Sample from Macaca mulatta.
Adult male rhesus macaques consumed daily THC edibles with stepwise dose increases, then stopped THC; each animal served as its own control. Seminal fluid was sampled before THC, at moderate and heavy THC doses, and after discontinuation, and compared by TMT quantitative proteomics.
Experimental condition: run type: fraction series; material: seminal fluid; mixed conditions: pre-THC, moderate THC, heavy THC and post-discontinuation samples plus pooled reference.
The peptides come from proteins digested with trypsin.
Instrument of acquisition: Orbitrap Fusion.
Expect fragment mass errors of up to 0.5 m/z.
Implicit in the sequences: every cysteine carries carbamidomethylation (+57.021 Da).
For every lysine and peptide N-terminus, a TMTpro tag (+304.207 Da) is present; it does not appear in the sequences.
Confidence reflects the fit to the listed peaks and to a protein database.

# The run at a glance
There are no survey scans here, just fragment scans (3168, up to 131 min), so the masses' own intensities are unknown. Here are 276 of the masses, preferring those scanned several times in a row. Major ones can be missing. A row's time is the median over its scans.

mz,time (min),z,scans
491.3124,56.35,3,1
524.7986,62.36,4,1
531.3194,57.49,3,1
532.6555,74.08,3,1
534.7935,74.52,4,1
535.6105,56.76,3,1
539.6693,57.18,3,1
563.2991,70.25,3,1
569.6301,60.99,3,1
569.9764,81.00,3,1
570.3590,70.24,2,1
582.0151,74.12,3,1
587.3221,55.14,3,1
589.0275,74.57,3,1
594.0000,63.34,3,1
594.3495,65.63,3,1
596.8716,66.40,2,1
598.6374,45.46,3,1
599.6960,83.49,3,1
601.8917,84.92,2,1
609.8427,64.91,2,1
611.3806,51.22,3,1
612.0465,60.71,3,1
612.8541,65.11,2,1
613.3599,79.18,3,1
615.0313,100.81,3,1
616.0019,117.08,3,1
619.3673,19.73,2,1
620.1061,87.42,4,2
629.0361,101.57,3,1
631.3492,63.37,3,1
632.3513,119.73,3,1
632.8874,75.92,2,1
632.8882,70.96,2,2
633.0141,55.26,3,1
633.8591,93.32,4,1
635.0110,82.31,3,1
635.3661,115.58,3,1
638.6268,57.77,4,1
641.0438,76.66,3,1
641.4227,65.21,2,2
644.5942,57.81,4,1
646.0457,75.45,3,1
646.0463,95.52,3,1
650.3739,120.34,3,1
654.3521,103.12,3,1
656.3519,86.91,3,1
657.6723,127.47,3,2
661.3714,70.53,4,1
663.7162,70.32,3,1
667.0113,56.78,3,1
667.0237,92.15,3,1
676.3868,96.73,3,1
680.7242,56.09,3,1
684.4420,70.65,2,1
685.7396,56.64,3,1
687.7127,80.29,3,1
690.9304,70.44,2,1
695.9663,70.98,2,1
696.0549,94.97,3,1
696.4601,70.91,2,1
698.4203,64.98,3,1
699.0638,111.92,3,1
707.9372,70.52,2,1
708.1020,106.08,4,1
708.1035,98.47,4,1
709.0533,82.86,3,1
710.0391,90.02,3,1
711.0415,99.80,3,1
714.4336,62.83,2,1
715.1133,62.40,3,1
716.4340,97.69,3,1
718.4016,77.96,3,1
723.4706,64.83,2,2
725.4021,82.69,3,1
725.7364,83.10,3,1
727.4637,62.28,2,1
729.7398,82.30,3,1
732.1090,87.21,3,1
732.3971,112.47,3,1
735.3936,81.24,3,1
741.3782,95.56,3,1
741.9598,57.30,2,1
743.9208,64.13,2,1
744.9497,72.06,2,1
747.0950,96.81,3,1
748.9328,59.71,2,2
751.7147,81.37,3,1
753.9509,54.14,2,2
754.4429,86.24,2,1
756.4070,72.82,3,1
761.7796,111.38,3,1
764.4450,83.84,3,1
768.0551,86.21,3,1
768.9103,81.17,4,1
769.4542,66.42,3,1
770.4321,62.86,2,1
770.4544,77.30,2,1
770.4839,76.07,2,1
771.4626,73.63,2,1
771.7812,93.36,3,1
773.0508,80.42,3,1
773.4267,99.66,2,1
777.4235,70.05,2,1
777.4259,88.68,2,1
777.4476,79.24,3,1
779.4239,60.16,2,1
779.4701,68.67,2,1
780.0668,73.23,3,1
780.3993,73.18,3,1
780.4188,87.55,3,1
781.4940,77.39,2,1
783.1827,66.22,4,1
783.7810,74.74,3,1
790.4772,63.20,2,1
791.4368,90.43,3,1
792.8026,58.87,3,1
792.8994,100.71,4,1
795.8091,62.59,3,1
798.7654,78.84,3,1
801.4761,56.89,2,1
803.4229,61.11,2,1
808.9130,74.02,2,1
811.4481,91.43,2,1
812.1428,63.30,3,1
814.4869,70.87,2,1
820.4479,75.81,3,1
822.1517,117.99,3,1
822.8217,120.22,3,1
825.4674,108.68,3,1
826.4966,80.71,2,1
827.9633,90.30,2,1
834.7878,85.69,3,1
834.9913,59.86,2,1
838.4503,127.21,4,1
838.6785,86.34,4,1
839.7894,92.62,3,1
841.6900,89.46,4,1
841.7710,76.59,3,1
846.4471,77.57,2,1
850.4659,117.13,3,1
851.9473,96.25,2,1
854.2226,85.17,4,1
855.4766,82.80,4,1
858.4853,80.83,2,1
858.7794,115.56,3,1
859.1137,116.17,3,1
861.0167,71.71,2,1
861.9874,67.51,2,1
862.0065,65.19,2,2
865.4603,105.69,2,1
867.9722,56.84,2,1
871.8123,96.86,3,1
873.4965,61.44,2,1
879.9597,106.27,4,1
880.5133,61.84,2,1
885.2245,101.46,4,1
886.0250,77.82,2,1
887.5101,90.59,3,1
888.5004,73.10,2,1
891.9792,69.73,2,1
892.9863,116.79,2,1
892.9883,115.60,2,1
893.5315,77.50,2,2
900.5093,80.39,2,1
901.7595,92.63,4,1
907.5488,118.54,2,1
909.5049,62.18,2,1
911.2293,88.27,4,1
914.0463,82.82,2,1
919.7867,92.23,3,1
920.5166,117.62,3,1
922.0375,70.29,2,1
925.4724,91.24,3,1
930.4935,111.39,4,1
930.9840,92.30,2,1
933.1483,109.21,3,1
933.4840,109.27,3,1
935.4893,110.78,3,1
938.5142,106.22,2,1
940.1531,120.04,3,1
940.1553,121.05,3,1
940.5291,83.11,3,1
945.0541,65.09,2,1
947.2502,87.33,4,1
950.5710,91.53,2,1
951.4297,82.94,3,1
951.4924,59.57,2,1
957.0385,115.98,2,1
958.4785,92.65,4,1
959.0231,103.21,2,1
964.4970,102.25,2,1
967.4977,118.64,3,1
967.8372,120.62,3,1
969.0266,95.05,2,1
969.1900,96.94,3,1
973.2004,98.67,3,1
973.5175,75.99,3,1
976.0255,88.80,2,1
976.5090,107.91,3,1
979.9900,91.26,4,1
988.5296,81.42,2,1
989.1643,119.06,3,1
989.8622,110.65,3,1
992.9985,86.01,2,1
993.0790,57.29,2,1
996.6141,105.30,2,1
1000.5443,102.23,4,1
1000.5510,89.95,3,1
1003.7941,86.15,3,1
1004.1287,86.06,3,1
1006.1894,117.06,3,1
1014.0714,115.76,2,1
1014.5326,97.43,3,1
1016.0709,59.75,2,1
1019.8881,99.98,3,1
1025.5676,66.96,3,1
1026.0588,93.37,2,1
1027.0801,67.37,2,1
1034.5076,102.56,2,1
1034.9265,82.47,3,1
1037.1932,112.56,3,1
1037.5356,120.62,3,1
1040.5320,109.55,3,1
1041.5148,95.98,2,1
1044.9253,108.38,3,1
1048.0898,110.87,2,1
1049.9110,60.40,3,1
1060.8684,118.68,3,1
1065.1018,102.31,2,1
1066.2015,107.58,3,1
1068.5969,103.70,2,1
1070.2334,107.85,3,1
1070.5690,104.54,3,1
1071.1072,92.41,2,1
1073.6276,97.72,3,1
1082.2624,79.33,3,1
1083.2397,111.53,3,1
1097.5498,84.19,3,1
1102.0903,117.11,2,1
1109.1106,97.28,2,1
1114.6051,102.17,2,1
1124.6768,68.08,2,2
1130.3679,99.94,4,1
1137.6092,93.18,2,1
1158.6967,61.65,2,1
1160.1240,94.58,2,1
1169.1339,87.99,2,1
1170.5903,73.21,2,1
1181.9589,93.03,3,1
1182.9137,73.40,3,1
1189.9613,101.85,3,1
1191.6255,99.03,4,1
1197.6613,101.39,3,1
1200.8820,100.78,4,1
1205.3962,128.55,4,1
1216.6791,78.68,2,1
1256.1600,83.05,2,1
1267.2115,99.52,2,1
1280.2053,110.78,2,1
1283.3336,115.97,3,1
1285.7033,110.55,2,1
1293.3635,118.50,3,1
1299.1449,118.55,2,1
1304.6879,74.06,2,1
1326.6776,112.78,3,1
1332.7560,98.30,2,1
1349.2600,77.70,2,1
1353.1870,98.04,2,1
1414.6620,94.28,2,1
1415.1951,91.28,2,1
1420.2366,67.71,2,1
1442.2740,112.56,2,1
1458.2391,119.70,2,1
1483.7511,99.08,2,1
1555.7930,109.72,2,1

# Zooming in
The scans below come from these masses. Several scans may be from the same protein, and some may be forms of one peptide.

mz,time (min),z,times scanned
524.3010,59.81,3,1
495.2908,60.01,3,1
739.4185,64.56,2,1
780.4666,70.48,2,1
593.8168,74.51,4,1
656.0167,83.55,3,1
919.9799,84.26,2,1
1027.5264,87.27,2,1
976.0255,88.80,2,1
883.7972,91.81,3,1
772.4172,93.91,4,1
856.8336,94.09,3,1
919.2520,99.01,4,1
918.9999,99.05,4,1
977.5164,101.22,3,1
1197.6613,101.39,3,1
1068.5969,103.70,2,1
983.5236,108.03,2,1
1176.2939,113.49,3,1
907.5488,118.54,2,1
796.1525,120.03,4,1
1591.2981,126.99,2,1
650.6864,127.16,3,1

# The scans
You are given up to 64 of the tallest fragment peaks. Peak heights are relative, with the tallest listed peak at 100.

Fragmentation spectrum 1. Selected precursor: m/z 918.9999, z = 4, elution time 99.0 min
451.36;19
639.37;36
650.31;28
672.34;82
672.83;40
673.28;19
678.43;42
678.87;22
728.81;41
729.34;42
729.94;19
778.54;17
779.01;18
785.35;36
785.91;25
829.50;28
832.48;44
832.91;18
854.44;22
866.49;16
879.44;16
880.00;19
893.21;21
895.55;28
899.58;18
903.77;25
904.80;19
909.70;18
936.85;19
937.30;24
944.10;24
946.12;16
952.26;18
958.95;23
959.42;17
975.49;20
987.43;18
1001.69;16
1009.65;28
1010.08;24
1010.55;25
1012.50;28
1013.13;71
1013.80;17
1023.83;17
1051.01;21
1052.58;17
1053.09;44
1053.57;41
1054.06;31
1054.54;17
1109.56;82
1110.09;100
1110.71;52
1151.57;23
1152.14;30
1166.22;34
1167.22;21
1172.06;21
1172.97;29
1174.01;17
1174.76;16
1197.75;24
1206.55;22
Peptide: MVNGQEELHIISMETTSIGKNISTK
Estimated confidence: highly likely, 90%
Other possibilities: -
From: Protein-glutamine gamma-glutamyltransferase 4 (TGM4, A0A5F8AHV0)
Assigned peaks: y1+ = 451.36; y3+ = 639.37; y7++ or a4+ = 678.43; b10++ = 728.81; b11++ = 785.35; y5+ = 866.49; y12++ = 944.10; y14++ = 1053.09; y15++ = 1110.09; y16++ = 1166.22

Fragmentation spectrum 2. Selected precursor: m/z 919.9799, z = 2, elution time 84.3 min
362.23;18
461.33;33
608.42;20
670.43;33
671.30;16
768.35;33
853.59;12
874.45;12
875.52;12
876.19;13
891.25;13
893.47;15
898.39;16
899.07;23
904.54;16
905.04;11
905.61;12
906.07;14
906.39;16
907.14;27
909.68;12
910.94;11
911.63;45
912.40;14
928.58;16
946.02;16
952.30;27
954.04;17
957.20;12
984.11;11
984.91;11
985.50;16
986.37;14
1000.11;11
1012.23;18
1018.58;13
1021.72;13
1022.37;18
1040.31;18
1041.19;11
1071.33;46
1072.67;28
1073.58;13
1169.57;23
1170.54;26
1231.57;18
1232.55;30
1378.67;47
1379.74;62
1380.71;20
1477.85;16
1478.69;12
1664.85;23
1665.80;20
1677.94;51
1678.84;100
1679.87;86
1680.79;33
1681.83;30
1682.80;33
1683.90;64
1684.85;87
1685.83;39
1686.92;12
Peptide: GVFCCGPSPLTAIR
Estimated confidence: almost certain, 99%
Other possibilities: -
From: Protein-glutamine gamma-glutamyltransferase 4 (TGM4, A0A5F8AHV0)
Assigned peaks: b1+ = 362.23; b2+ = 461.33; b3+ = 608.42; y6+ = 670.43; y6+ iso1 = 671.30; b4+ = 768.35; prec-H2O++ = 910.94; b5+ = 928.58; b6+ = 985.50; b8+ = 1169.57; y11+ = 1231.57; y12+ = 1378.67; b10+ = 1379.74; b10+ iso1 = 1380.71; y13+ = 1477.85; y13+ iso1 = 1478.69; b13+ = 1664.85; b13+ iso1 = 1665.80

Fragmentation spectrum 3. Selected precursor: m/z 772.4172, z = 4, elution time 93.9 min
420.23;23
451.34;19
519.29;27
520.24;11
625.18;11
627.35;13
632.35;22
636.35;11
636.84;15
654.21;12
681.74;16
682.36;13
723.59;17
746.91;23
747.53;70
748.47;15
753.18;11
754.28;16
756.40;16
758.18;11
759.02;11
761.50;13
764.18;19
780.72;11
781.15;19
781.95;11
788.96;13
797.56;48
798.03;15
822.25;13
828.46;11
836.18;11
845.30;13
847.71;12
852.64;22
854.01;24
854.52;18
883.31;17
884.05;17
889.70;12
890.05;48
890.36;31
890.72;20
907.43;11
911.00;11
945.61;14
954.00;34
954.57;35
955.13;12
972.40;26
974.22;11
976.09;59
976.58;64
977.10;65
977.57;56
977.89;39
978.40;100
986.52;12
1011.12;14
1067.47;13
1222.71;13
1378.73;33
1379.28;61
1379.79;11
Peptide: N(deam)VLDCCISLLTESSLKPTDRR
Estimated confidence: almost certain, 98%
Other possibilities: -
From: Protein-glutamine gamma-glutamyltransferase 4 (TGM4, A0A5F8AHV0)
Assigned peaks: b1+ = 420.23; b2+ = 519.29; b2+ iso1 = 520.24; y5-NH3+ = 627.35; b3+ = 632.35; y10++ = 746.91; b10++ or b4+ = 747.53; y11++ = 797.56; y20+++ = 890.05; b5+ = 907.43; y13++ = 911.00; y14++ = 954.00; b6+ = 1067.47; b19++ = 1378.73

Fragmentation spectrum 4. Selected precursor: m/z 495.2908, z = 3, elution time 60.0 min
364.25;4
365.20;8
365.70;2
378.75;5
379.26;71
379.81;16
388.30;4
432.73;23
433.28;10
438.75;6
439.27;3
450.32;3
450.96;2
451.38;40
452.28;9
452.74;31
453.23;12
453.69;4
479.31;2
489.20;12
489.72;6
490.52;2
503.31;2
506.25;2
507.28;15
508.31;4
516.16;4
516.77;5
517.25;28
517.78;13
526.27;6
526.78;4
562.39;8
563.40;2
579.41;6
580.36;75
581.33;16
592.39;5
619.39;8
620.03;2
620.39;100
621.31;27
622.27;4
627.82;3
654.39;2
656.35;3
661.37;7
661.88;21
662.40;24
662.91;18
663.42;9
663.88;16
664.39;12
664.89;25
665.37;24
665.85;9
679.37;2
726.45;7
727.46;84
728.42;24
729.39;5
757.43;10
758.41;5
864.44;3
Peptide: AMIHFEK
Estimated confidence: almost certain, 99%
Other possibilities: -
From: Protein-glutamine gamma-glutamyltransferase 4 (TGM4, A0A5F8AHV0)
Assigned peaks: b4++ = 379.26; y4++ = 432.73; y1+ = 451.38; y1+ iso1 = 452.28; b5++ = 452.74; a2+ = 479.31; b2+ = 507.28; b6++ = 517.25; y2-H2O+ = 562.39; y2-H2O+ iso1 = 563.40; y2+ = 580.36; y2+ iso1 = 581.33; a3+ = 592.39; b3+ = 620.39; b3+ iso1 = 621.31; y3+ = 727.46; y3+ iso1 = 728.42; b4+ = 757.43; b4+ iso1 = 758.41; y4+ = 864.44

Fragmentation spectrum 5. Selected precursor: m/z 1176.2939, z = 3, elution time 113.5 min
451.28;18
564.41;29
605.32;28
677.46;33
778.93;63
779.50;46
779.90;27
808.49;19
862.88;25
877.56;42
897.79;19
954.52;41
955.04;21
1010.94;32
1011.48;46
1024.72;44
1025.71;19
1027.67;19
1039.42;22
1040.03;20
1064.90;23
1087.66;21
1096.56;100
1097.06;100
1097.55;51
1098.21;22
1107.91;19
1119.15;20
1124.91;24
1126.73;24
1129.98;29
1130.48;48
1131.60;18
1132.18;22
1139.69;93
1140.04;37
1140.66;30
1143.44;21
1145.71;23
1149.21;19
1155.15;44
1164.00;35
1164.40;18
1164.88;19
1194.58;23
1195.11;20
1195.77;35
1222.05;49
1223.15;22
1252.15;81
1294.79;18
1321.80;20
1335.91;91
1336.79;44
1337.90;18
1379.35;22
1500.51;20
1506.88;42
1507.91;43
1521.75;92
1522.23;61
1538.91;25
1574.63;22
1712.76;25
Peptide: ENFLHM(ox)SVQSDDALLGNPVN(deam)FTVILK
Estimated confidence: highly likely, 95%
Other possibilities: -
From: Protein-glutamine gamma-glutamyltransferase 4 (TGM4, A0A5F8AHV0)
Assigned peaks: y1+ = 451.28; y2+ = 564.41; y3+ = 677.46; b4+ = 808.49; b12++ = 862.88; y5+ = 877.56; b13++ = 897.79; b14++ = 954.52; b15++ = 1011.48; y6+ = 1024.72; y6+ iso1 = 1025.71; b16++ = 1039.42; b17-H2O++ = 1087.66; b17++ = 1096.56; y7+ = 1139.69; b19++ = 1194.58; b20++ = 1252.15; y9+ = 1335.91; y9+ iso1 = 1336.79; y11+ = 1506.88; y11+ iso1 = 1507.91; b25++ = 1538.91

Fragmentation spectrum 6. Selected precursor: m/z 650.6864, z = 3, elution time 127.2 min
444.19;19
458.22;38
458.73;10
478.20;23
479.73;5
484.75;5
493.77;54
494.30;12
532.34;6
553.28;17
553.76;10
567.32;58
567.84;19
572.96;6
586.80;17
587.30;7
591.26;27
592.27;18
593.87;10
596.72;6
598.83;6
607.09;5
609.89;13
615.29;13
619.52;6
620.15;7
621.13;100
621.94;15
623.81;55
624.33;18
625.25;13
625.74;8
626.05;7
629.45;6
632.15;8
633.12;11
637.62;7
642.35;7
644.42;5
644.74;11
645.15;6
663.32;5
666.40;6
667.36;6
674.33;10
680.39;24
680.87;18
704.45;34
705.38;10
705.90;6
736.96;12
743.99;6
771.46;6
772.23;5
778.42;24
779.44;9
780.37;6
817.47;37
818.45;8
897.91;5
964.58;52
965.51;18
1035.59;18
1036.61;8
Peptide: QVMDHAFLLLSSER
Estimated confidence: almost certain, 99%
Other possibilities: -
From: Protein-glutamine gamma-glutamyltransferase 4 (TGM4, A0A5F8AHV0)
Assigned peaks: b5++ = 458.22; y4+ = 478.20; b6++ = 493.77; b2+ = 532.34; b7++ = 567.32; y10++ = 586.80; y5+ = 591.26; b8++ = 623.81; y11++ = 644.42; b3+ = 663.32; b9++ = 680.39; y6+ = 704.45; y6+ iso1 = 705.38; b10++ = 736.96; b4+ = 778.42; b4+ iso1 = 779.44; y7+ = 817.47; y7+ iso1 = 818.45; y8+ = 964.58; y8+ iso1 = 965.51; y9+ = 1035.59; y9+ iso1 = 1036.61

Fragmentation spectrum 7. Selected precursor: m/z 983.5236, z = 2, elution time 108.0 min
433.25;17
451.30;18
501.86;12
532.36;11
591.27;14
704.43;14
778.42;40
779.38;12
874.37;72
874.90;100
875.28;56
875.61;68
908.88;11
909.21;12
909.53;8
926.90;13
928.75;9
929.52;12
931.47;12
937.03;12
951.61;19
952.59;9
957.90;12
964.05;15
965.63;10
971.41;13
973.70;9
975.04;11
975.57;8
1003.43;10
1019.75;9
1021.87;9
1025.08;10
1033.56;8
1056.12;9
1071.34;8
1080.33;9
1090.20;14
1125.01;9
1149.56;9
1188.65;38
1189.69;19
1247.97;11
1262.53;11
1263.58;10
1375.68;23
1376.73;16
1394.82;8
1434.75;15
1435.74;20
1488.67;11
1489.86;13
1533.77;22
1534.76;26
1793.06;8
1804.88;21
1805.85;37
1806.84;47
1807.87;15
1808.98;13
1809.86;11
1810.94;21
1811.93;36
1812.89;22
Relative to scan 6, the neutral mass is about 16.00 Da heavier. Recurring here: scan 6's b2+, b4+, y5+ and y6+.
Peptide: QVMDH(ox)AFLLLSSER
Estimated confidence: highly likely, 95%
Other possibilities: QVM(ox)DHAFLLLSSER - less likely, 5%
Same sequence; the site is what is uncertain.
From: Protein-glutamine gamma-glutamyltransferase 4 (TGM4, A0A5F8AHV0)
Assigned peaks (top candidate): b1+ = 433.25; b2+ = 532.36; y5+ = 591.27; y6+ = 704.43; b4+ = 778.42; b4+ iso1 = 779.38; b5+ = 931.47; b7+ = 1149.56; y10+ = 1188.65; y10+ iso1 = 1189.69; b8+ = 1262.53; b8+ iso1 = 1263.58; b9+ = 1375.68; b9+ iso1 = 1376.73; y12+ = 1434.75; b10+ = 1488.67; y13+ = 1533.77; y13+ iso1 = 1534.76

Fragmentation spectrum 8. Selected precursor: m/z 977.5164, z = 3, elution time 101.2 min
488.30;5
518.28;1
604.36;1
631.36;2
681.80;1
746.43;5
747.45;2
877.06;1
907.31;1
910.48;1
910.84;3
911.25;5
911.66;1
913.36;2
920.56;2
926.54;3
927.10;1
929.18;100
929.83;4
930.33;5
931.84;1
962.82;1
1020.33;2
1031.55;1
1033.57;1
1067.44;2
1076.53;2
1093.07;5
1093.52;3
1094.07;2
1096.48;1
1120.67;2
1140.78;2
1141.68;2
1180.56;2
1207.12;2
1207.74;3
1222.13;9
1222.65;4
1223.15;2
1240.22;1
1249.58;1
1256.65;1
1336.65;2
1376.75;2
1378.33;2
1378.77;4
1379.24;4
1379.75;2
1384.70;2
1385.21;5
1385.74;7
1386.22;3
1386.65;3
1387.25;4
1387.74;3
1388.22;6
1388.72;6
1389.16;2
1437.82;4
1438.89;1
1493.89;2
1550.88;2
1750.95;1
Peptide: not identified

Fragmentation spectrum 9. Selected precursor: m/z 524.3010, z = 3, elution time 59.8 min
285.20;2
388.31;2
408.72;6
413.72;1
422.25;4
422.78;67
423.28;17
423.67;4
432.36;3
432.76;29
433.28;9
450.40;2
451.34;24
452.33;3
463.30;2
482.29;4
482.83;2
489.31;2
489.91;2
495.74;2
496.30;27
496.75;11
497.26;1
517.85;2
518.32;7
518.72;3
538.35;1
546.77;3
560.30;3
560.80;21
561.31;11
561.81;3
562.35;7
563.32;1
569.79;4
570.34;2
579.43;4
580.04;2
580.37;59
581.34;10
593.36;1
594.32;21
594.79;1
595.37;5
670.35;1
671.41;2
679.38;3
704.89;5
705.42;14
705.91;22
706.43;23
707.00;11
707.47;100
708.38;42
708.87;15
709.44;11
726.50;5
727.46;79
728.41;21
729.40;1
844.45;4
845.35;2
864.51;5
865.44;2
Compared with scan 4, the neutral mass is about 87.03 Da heavier. Recurring here: scan 4's y1+, y2+, y3+, y4+ and y4++. Moved by the same mass, divided by the ion's charge: that scan's b2+ to 594.32 (b3+ here), b3+ to 707.47 (b4+ here), b4+ to 844.45 (b5+ here), b4++ to 422.78 (b5++ here), b5++ to 496.30 (b6++ here).
Peptide: SAMIHFEK
Estimated confidence: almost certain, 99%
Other possibilities: -
From: Protein-glutamine gamma-glutamyltransferase 4 (TGM4, A0A5F8AHV0)
Assigned peaks: b5++ = 422.78; y4++ = 432.76; y1+ = 451.34; y1+ iso1 = 452.33; b2+ = 463.30; y5++ = 489.31; b6++ = 496.30; b7++ = 560.80; y2+ = 580.37; y2+ iso1 = 581.34; b3+ = 594.32; b4+ = 707.47; b4+ iso1 = 708.38; y3+ = 727.46; y3+ iso1 = 728.41; b5+ = 844.45; b5+ iso1 = 845.35; y4+ = 864.51; y4+ iso1 = 865.44

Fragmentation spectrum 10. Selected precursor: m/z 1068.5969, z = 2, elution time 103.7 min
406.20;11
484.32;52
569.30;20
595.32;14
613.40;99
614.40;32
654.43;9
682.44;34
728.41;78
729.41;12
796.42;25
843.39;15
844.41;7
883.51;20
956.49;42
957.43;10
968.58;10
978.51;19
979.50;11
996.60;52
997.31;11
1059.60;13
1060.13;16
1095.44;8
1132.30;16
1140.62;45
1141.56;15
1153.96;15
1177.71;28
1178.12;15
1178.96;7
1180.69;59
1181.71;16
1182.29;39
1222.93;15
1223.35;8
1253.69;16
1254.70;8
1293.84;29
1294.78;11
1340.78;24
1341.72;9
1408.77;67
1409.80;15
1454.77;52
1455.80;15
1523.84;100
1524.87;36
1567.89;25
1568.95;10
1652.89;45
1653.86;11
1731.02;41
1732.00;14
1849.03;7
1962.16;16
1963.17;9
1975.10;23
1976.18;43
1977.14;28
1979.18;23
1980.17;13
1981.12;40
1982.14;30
Peptide: TYINSLAILDDEPVIR
Estimated confidence: almost certain, 99%
Other possibilities: -
From: Protein-glutamine gamma-glutamyltransferase 4 (TGM4, A0A5F8AHV0)
Assigned peaks: b1+ = 406.20; y4+ = 484.32; b2+ = 569.30; y5-H2O+ = 595.32; y5+ = 613.40; y5+ iso1 = 614.40; a3+ = 654.43; b3+ = 682.44; y6+ = 728.41; y6+ iso1 = 729.41; b4+ = 796.42; y7+ = 843.39; y7+ iso1 = 844.41; b5+ = 883.51; y8+ = 956.49; y8+ iso1 = 957.43; a6+ = 968.58; b6-H2O+ = 978.51; b6+ = 996.60; prec-H2O++ = 1059.60; y10+ = 1140.62; y10+ iso1 = 1141.56; b8+ = 1180.69; b8+ iso1 = 1181.71; y11+ = 1253.69; y11+ iso1 = 1254.70; b9+ = 1293.84; b9+ iso1 = 1294.78; y12+ = 1340.78; y12+ iso1 = 1341.72; b10+ = 1408.77; b10+ iso1 = 1409.80; y13+ = 1454.77; y13+ iso1 = 1455.80; b11+ = 1523.84; b11+ iso1 = 1524.87; y14+ = 1567.89; y14+ iso1 = 1568.95; b12+ = 1652.89; b12+ iso1 = 1653.86; y15+ = 1731.02; y15+ iso1 = 1732.00; b14+ = 1849.03; b15+ = 1962.16; b15+ iso1 = 1963.17

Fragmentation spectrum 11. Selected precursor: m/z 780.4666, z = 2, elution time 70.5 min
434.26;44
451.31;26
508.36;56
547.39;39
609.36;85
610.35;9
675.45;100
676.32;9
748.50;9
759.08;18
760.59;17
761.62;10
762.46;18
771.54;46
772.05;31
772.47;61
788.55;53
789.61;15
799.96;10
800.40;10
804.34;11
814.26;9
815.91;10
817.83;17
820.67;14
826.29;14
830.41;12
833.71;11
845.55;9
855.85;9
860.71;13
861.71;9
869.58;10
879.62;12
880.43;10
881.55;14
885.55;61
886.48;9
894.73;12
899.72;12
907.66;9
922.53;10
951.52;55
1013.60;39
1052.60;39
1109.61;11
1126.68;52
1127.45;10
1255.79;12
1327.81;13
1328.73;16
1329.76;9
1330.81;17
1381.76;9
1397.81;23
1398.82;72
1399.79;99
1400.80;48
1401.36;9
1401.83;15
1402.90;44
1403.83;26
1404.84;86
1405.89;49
Peptide: ELQLYTGK
Estimated confidence: almost certain, 99%
Other possibilities: -
From: Protein-glutamine gamma-glutamyltransferase 4 (TGM4, A0A5F8AHV0)
Assigned peaks: b1+ = 434.26; y1+ = 451.31; y2+ = 508.36; b2+ = 547.39; y3+ = 609.36; y3+ iso1 = 610.35; b3+ = 675.45; b3+ iso1 = 676.32; prec-H2O++ = 771.54; y4+ = 772.47; b4+ = 788.55; b4+ iso1 = 789.61; y5+ = 885.55; y5+ iso1 = 886.48; b5+ = 951.52; y6+ = 1013.60; b6+ = 1052.60; b7+ = 1109.61; y7+ = 1126.68

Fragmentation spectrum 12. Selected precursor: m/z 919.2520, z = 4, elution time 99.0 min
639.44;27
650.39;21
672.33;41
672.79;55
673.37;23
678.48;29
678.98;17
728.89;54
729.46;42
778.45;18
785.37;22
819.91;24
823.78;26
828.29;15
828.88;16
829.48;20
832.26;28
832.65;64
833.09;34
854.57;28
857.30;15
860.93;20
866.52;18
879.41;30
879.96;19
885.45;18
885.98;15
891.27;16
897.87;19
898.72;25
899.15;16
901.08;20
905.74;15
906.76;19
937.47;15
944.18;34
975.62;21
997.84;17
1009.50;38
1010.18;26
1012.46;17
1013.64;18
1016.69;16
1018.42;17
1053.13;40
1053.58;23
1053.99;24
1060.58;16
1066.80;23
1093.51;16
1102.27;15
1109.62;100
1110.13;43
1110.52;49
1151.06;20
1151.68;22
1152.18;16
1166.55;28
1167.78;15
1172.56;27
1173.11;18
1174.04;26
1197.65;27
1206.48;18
Compared with scan 1, the neutral mass is about 1.01 Da heavier. Recurring here: scan 1's b10++, y3+, y5+, y12++, y14++ and y15++.
Peptide: MVN(deam)GQEELHIISMETTSIGKNISTK
Estimated confidence: highly likely, 90%
Other possibilities: -
From: Protein-glutamine gamma-glutamyltransferase 4 (TGM4, A0A5F8AHV0)
Assigned peaks: y3+ = 639.44; b3+ = 650.39; b9++ = 672.79; b10++ = 728.89; y5+ = 866.52; y12++ = 944.18; b15++ or y13++ = 1009.50; y14++ = 1053.13; b7+ = 1093.51; y15++ = 1109.62; b8+ = 1206.48

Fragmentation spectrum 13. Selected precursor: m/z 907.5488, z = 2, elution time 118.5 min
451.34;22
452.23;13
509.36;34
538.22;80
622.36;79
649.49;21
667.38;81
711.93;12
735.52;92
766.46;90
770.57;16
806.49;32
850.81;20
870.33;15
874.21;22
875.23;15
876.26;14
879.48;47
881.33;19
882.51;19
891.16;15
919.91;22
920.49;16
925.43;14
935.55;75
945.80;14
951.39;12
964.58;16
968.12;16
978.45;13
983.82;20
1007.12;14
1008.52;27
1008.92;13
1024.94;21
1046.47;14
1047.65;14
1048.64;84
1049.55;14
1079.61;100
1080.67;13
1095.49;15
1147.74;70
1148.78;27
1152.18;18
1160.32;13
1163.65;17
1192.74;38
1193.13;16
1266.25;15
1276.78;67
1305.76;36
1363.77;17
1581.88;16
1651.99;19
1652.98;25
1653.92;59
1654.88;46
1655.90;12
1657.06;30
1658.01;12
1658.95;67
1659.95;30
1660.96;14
Peptide: GFIIAEIVESK
Estimated confidence: almost certain, 99%
Other possibilities: -
From: Protein-glutamine gamma-glutamyltransferase 4 (TGM4, A0A5F8AHV0)
Assigned peaks: y1+ = 451.34; b2+ = 509.36; y2+ = 538.22; b3+ = 622.36; y3+ = 667.38; b4+ = 735.52; y4+ = 766.46; b5+ = 806.49; y5+ = 879.48; b6+ = 935.55; y6+ = 1008.52; b7+ = 1048.64; b7+ iso1 = 1049.55; y7+ = 1079.61; y7+ iso1 = 1080.67; b8+ = 1147.74; b8+ iso1 = 1148.78; y8+ = 1192.74; b9+ = 1276.78; y9+ = 1305.76; b10+ = 1363.77

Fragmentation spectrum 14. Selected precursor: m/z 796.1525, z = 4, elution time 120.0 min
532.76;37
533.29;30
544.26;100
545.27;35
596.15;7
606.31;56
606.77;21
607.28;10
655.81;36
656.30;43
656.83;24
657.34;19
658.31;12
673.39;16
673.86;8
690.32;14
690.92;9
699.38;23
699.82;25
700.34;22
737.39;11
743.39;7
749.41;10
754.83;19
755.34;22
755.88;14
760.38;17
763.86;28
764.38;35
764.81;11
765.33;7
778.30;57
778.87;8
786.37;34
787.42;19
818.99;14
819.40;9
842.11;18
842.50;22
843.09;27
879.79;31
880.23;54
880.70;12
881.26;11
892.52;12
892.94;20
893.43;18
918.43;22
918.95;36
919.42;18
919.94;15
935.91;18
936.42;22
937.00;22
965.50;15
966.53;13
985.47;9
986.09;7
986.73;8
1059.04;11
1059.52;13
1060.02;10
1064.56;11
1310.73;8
Peptide: EIMASEVFVSFQYPEFSVELPNTGR selected as M+1
Estimated confidence: almost certain, 99%
Other possibilities: -
From: Protein-glutamine gamma-glutamyltransferase 4 (TGM4, A0A5F8AHV0)
Assigned peaks: y5+ = 544.26; y5+ iso1 = 545.27; y12++ = 673.39; b4+ = 749.41; y13++ = 755.34; y7+ = 786.37; y7+ iso1 = 787.42; y14++ = 818.99; y15++ = 892.52; b13++ = 918.95; y16++ = 936.42; b6+ = 965.50; y17++ = 985.47; y18++ = 1059.52; b7+ = 1064.56; b9+ = 1310.73

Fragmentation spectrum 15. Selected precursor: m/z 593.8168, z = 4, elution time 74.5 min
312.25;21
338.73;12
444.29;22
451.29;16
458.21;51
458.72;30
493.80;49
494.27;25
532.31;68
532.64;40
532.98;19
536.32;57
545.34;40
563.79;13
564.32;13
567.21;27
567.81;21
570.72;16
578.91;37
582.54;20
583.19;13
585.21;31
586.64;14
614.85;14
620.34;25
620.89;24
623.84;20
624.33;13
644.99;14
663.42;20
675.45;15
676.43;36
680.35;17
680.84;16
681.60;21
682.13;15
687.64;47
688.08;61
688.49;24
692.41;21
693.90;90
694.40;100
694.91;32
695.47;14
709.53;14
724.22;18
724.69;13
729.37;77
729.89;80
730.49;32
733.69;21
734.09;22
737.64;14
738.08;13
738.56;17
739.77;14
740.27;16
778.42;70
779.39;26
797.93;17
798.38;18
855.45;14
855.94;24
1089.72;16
Against scan 6, this peptide measures about 422.20 Da heavier. The peaks in common include scan 6's b2+, b3+, b4+, b5++, b6++, b8++ and b9++. Shifted by that mass, divided by the ion's charge: that scan's y10++ to 798.38 (y13++ here), y11++ to 855.45 (y14++ here).
Peptide: QVMDHAFLLLSSEREHR
Estimated confidence: almost certain, 99%
Other possibilities: -
From: Protein-glutamine gamma-glutamyltransferase 4 (TGM4, A0A5F8AHV0)
Assigned peaks: y2+ = 312.25; y8+++ = 338.73; b5++ = 458.21; b6++ = 493.80; b2+ = 532.31; y9++ = 563.79; y10++ = 620.34; b8++ = 623.84; b3+ = 663.42; b9++ = 680.35; b15+++ = 688.08; y11++ = 693.90; y12++ = 729.89; b4+ = 778.42; b4+ iso1 = 779.39; y13++ = 798.38; y14++ = 855.45

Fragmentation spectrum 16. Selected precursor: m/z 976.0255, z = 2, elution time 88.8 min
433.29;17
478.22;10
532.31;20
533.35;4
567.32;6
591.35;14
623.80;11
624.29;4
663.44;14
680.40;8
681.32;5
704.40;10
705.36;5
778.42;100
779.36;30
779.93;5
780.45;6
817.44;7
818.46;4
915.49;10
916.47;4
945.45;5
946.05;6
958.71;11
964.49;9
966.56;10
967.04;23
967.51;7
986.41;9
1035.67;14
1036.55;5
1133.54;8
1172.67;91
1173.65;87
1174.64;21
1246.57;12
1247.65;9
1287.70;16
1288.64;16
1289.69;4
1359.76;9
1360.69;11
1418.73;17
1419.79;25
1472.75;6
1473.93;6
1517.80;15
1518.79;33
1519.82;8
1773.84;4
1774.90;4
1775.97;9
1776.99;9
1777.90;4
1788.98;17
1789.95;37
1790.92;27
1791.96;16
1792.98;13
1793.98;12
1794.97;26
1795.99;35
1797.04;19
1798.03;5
Peptide: QVMDHAFLLLSSER selected as M+1
Estimated confidence: almost certain, 99%
Other possibilities: -
From: Protein-glutamine gamma-glutamyltransferase 4 (TGM4, A0A5F8AHV0)
Assigned peaks: b1+ = 433.29; y4+ = 478.22; b2+ = 532.31; b2+ iso1 = 533.35; b7++ = 567.32; y5+ = 591.35; b8++ = 623.80; b3+ = 663.44; b9++ = 680.40; y6+ = 704.40; y6+ iso1 = 705.36; b4+ = 778.42; b4+ iso1 = 779.36; y7+ = 817.44; y7+ iso1 = 818.46; b5+ = 915.49; b5+ iso1 = 916.47; y8+ = 964.49; prec-H2O++ = 966.56; b6+ = 986.41; y9+ = 1035.67; y9+ iso1 = 1036.55; b7+ = 1133.54; y10+ = 1172.67; b8+ = 1246.57; b8+ iso1 = 1247.65; y11+ = 1287.70; y11+ iso1 = 1288.64; b9+ = 1359.76; y12+ = 1418.73; b10+ = 1472.75; b10+ iso1 = 1473.93; y13+ = 1517.80; b13+ = 1775.97; b13+ iso1 = 1776.99

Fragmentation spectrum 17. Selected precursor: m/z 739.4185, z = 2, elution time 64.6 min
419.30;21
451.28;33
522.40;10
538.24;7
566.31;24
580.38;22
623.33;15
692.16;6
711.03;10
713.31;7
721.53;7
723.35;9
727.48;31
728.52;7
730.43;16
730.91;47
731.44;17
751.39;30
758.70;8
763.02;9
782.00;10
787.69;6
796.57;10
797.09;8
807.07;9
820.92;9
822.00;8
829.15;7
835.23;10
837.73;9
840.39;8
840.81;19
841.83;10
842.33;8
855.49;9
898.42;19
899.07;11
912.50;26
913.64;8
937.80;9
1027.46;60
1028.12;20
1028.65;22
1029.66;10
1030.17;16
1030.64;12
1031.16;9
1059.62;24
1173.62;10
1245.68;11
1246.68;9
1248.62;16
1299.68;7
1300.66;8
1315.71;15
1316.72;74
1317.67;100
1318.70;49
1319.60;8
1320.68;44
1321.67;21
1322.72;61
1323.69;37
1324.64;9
Peptide: NFGQFEK
Estimated confidence: almost certain, 99%
Other possibilities: -
From: Protein-glutamine gamma-glutamyltransferase 4 (TGM4, A0A5F8AHV0)
Assigned peaks: b1+ = 419.30; y1+ = 451.28; a2+ = 538.24; b2+ = 566.31; y2+ = 580.38; b3+ = 623.33; a4+ = 723.35; y3+ = 727.48; y3+ iso1 = 728.52; prec-H2O++ = 730.43; b4+ = 751.39; y4+ = 855.49; b5+ = 898.42; y5+ = 912.50; y5+ iso1 = 913.64; b6+ = 1027.46; y6+ = 1059.62

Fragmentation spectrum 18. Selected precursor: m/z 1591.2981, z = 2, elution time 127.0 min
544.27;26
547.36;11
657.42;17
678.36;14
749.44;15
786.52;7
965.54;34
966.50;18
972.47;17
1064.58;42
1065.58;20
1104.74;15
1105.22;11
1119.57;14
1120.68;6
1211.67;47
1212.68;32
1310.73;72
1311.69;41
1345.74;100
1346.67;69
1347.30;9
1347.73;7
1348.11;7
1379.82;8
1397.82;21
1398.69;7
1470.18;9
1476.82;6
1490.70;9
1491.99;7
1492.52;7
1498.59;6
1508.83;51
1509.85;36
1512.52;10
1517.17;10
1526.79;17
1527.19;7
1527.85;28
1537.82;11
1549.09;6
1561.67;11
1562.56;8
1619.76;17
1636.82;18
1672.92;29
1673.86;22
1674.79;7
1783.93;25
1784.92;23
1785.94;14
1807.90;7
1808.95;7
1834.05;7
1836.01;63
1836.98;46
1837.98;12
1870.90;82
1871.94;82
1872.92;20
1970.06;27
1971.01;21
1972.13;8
Peptide: EIMASEVFVSFQYPEFSVELPNTGR selected as M+1
Estimated confidence: almost certain, 99%
Other possibilities: -
From: Protein-glutamine gamma-glutamyltransferase 4 (TGM4, A0A5F8AHV0)
Assigned peaks: y5+ = 544.27; b2+ = 547.36; y6+ = 657.42; b3+ = 678.36; b4+ = 749.44; y7+ = 786.52; b6+ = 965.54; b6+ iso1 = 966.50; y9+ = 972.47; b7+ = 1064.58; b7+ iso1 = 1065.58; y10+ = 1119.57; y10+ iso1 = 1120.68; b8+ = 1211.67; b8+ iso1 = 1212.68; b9+ = 1310.73; b9+ iso1 = 1311.69; y12+ = 1345.74; y12+ iso1 = 1346.67; b10-H2O+ = 1379.82; b10+ = 1397.82; b10+ iso1 = 1398.69; y13-H2O+ = 1490.70; y13+ = 1508.83; y13+ iso1 = 1509.85; b11-H2O+ = 1526.79; b11-NH3+ = 1527.85; y14-NH3+ = 1619.76; y14+ = 1636.82; b12+ = 1672.92; b12+ iso1 = 1673.86; y15+ = 1783.93; y15+ iso1 = 1784.92; a13+ = 1807.90; b13+ = 1836.01; b13+ iso1 = 1836.98; y16+ = 1870.90; y16+ iso1 = 1871.94; y17+ = 1970.06; y17+ iso1 = 1971.01

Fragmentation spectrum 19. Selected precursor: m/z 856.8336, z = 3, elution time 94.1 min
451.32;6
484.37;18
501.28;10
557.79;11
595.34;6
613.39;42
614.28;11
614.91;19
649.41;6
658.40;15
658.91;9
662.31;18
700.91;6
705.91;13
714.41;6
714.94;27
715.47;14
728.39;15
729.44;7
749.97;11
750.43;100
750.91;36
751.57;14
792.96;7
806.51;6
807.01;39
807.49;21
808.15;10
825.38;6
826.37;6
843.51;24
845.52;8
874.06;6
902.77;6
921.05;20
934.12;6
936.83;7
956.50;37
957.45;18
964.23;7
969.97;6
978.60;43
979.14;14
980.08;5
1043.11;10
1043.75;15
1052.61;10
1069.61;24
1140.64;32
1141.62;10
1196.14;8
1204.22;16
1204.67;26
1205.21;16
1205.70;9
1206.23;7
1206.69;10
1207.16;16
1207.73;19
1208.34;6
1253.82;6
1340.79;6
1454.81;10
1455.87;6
Relative to scan 10, the neutral mass is about 432.30 Da heavier. Shared peaks include scan 10's y5+, y6+, y7+, y8+, y10+, y11+, y12+ and y13+.
Peptide: KTYINSLAILDDEPVIR
Estimated confidence: almost certain, 99%
Other possibilities: -
From: Protein-glutamine gamma-glutamyltransferase 4 (TGM4, A0A5F8AHV0)
Assigned peaks: y4+ = 484.37; b3++ = 501.28; b4++ = 557.79; y5-H2O+ = 595.34; y5+ = 613.39; y5+ iso1 = 614.28; b5++ = 614.91; b6++ = 658.40; b7++ = 714.94; y6+ = 728.39; y6+ iso1 = 729.44; b8++ = 750.43; b9++ = 807.01; y7-H2O+ = 825.38; y7-NH3+ = 826.37; y7+ = 843.51; b11++ = 921.05; y8+ = 956.50; y8+ iso1 = 957.45; b12++ = 978.60; b13++ = 1043.11; y9-NH3+ = 1052.61; y9+ = 1069.61; y10+ = 1140.64; y10+ iso1 = 1141.62; y11+ = 1253.82; y12+ = 1340.79; y13+ = 1454.81; y13+ iso1 = 1455.87

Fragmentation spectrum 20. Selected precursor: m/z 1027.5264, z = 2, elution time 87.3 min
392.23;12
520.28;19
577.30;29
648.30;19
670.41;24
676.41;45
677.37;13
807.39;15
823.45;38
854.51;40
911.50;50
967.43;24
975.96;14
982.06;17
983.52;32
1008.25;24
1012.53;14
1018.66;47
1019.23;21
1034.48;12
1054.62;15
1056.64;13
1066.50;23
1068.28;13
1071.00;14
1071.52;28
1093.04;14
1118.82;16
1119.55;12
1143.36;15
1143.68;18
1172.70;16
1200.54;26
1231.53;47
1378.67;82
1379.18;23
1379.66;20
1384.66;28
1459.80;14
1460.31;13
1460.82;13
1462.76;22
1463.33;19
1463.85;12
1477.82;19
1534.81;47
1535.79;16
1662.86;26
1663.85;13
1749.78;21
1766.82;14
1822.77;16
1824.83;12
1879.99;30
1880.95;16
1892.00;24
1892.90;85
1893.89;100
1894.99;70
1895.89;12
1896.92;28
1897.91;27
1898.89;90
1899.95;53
Relative to scan 2, the neutral mass is about 215.09 Da heavier. The peaks in common include scan 2's y6+, y11+, y12+ and y13+. Moved by the same mass: that scan's b1+ to 577.30 (b3+ here), b2+ to 676.41 (b4+ here), b3+ to 823.45 (b5+ here), b4+ to 983.52 (b6+ here), b6+ to 1200.54 (b8+ here).
Peptide: SQGVFCCGPSPLTAIR
Estimated confidence: almost certain, 99%
Other possibilities: -
From: Protein-glutamine gamma-glutamyltransferase 4 (TGM4, A0A5F8AHV0)
Assigned peaks: b1+ = 392.23; b2+ = 520.28; b3+ = 577.30; y6+ = 670.41; b4+ = 676.41; b4+ iso1 = 677.37; b5+ = 823.45; y8+ = 854.51; y9+ = 911.50; b6+ = 983.52; prec-H2O++ = 1018.66; y10-NH3+ = 1054.62; y10+ = 1071.52; b8+ = 1200.54; y11+ = 1231.53; y12+ = 1378.67; b10+ = 1384.66; y13-H2O+ = 1459.80; y13+ = 1477.82; y14+ = 1534.81; y14+ iso1 = 1535.79; y15+ = 1662.86; y15+ iso1 = 1663.85; b14-NH3+ = 1749.78; b14+ = 1766.82; b15+ = 1879.99; b15+ iso1 = 1880.95

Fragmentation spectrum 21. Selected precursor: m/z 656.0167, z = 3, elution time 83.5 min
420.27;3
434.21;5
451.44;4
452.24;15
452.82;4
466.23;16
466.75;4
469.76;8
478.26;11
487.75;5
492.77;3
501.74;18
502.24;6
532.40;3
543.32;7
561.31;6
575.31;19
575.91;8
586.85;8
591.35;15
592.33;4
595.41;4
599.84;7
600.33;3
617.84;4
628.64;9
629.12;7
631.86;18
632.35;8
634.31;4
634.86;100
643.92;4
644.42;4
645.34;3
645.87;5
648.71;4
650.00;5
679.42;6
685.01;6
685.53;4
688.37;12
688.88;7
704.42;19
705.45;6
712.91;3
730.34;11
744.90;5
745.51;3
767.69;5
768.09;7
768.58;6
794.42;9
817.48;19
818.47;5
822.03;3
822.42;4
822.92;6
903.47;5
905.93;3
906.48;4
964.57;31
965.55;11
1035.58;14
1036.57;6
The same neutral mass as scan 7, in a different charge state, but 24 min earlier. A modification may sit on another residue here, which would move the fragments between the two sites. The peaks in common include scan 7's b2+, y5+ and y6+.
Peptide: QVM(ox)DHAFLLLSSER
Estimated confidence: almost certain, 99%
Other possibilities: -
From: Protein-glutamine gamma-glutamyltransferase 4 (TGM4, A0A5F8AHV0)
Assigned peaks: b5++ = 466.23; y4+ = 478.26; b6++ = 501.74; b2+ = 532.40; b7++ = 575.31; y10++ = 586.85; y5+ = 591.35; y5+ iso1 = 592.33; b8++ = 631.86; y11++ = 644.42; b3+ = 679.42; b9++ = 688.37; y6+ = 704.42; y6+ iso1 = 705.45; b10++ = 744.90; b4+ = 794.42; y7+ = 817.48; y7+ iso1 = 818.47; y8+ = 964.57; y8+ iso1 = 965.55; y9+ = 1035.58; y9+ iso1 = 1036.57

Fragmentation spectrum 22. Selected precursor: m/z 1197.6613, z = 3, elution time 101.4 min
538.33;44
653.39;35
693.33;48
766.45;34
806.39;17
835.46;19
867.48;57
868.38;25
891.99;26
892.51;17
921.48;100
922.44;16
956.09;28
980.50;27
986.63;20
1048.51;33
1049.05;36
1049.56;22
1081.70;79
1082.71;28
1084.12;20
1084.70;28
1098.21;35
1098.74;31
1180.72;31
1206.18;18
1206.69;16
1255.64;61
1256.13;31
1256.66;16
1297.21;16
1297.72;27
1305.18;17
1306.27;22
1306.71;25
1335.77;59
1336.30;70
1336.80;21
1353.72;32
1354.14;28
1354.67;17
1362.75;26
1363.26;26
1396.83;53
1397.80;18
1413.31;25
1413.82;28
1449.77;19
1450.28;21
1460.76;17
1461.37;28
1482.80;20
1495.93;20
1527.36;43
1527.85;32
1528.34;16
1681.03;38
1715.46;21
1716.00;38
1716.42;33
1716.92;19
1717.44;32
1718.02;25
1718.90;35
Peptide: LCDLN(deam)KTSQIQGQVSEVTLTLDSK
Estimated confidence: almost certain, 98%
Other possibilities: -
From: Protein-glutamine gamma-glutamyltransferase 4 (TGM4, A0A5F8AHV0)
Assigned peaks: y2+ = 538.33; y3+ = 653.39; b3+ = 693.33; y4+ = 766.45; b4+ = 806.39; b9++ = 835.46; y5+ = 867.48; y5+ iso1 = 868.38; b10++ = 891.99; b5+ = 921.48; b5+ iso1 = 922.44; b11++ = 956.09; y6+ = 980.50; b13++ = 1049.05; y7+ = 1081.70; y7+ iso1 = 1082.71; b14++ = 1098.21; y8+ = 1180.72; b16++ = 1206.18; b17++ = 1255.64; b18-H2O++ = 1297.21; b18++ = 1306.27; y19++ = 1335.77; b6+ = 1353.72; b19++ = 1362.75; y10+ = 1396.83; y10+ iso1 = 1397.80; b20++ = 1413.31; y21++ = 1450.28; y11+ = 1495.93; b22++ = 1527.36; y13+ = 1681.03

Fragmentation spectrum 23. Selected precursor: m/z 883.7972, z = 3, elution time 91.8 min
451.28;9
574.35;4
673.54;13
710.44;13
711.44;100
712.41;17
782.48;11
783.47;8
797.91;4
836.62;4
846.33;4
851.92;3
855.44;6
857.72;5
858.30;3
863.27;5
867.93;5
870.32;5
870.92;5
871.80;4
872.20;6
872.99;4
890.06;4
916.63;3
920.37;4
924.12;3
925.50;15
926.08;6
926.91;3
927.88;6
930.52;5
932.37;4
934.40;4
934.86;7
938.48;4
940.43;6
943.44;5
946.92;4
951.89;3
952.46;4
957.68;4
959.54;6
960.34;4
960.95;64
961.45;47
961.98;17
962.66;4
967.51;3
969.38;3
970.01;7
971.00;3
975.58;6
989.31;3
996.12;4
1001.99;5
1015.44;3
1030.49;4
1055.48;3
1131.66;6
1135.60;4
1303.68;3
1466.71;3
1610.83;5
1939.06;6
Peptide: GVLVGNWTGDYQDGTAPYK
Estimated confidence: almost certain, 99%
Other possibilities: -
From: Protein-glutamine gamma-glutamyltransferase 4 (TGM4, A0A5F8AHV0)
Assigned peaks: y1+ = 451.28; b3+ = 574.35; b4+ = 673.54; y3+ = 711.44; y3+ iso1 = 712.41; y4+ = 782.48; b12++ = 797.91; b13++ = 855.44; b15-H2O++ = 925.50; b15++ = 934.40; y6+ = 940.43; b16-H2O++ = 961.45; b16++ = 970.01; y7+ = 1055.48; b8+ = 1131.66; y18-H2O++ = 1135.60; b10+ = 1303.68; b11+ = 1466.71; b16+ = 1939.06

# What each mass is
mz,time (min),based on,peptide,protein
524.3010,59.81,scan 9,SAMIHFEK,TGM4
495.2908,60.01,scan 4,AMIHFEK,TGM4
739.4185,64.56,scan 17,NFGQFEK,TGM4
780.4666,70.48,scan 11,ELQLYTGK,TGM4
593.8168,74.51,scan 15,QVMDHAFLLLSSEREHR,TGM4
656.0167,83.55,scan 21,QVM(ox)DHAFLLLSSER,TGM4
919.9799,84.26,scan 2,GVFCCGPSPLTAIR,TGM4
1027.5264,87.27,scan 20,SQGVFCCGPSPLTAIR,TGM4
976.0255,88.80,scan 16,QVMDHAFLLLSSER selected as M+1,TGM4
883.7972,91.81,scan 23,GVLVGNWTGDYQDGTAPYK,TGM4
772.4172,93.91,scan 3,N(deam)VLDCCISLLTESSLKPTDRR,TGM4
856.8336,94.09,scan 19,KTYINSLAILDDEPVIR,TGM4
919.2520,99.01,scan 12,MVN(deam)GQEELHIISMETTSIGKNISTK,TGM4
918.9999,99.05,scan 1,MVNGQEELHIISMETTSIGKNISTK,TGM4
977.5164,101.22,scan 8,unknown,-
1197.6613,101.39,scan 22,LCDLN(deam)KTSQIQGQVSEVTLTLDSK,TGM4
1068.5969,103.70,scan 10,TYINSLAILDDEPVIR,TGM4
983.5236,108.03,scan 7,QVMDH(ox)AFLLLSSER (site uncertain),TGM4
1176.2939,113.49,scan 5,ENFLHM(ox)SVQSDDALLGNPVN(deam)FTVILK,TGM4
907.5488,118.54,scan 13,GFIIAEIVESK,TGM4
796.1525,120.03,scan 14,EIMASEVFVSFQYPEFSVELPNTGR selected as M+1,TGM4
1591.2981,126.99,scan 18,EIMASEVFVSFQYPEFSVELPNTGR selected as M+1,TGM4
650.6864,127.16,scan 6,QVMDHAFLLLSSER,TGM4

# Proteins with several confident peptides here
- Scans 1, 2, 3, 4, 5, 6, 7, 9, 10, 11, 12, 13, 14, 15, 16, 17, 18, 19, 20, 21, 22 and 23: 17 peptides of Protein-glutamine gamma-glutamyltransferase 4 (TGM4, A0A5F8AHV0). These scans cover residues 180-207, 217-224, 227-245, 357-372, 400-424, 449-465, 470-495, 511-518 and 523-598 of its 684 residues.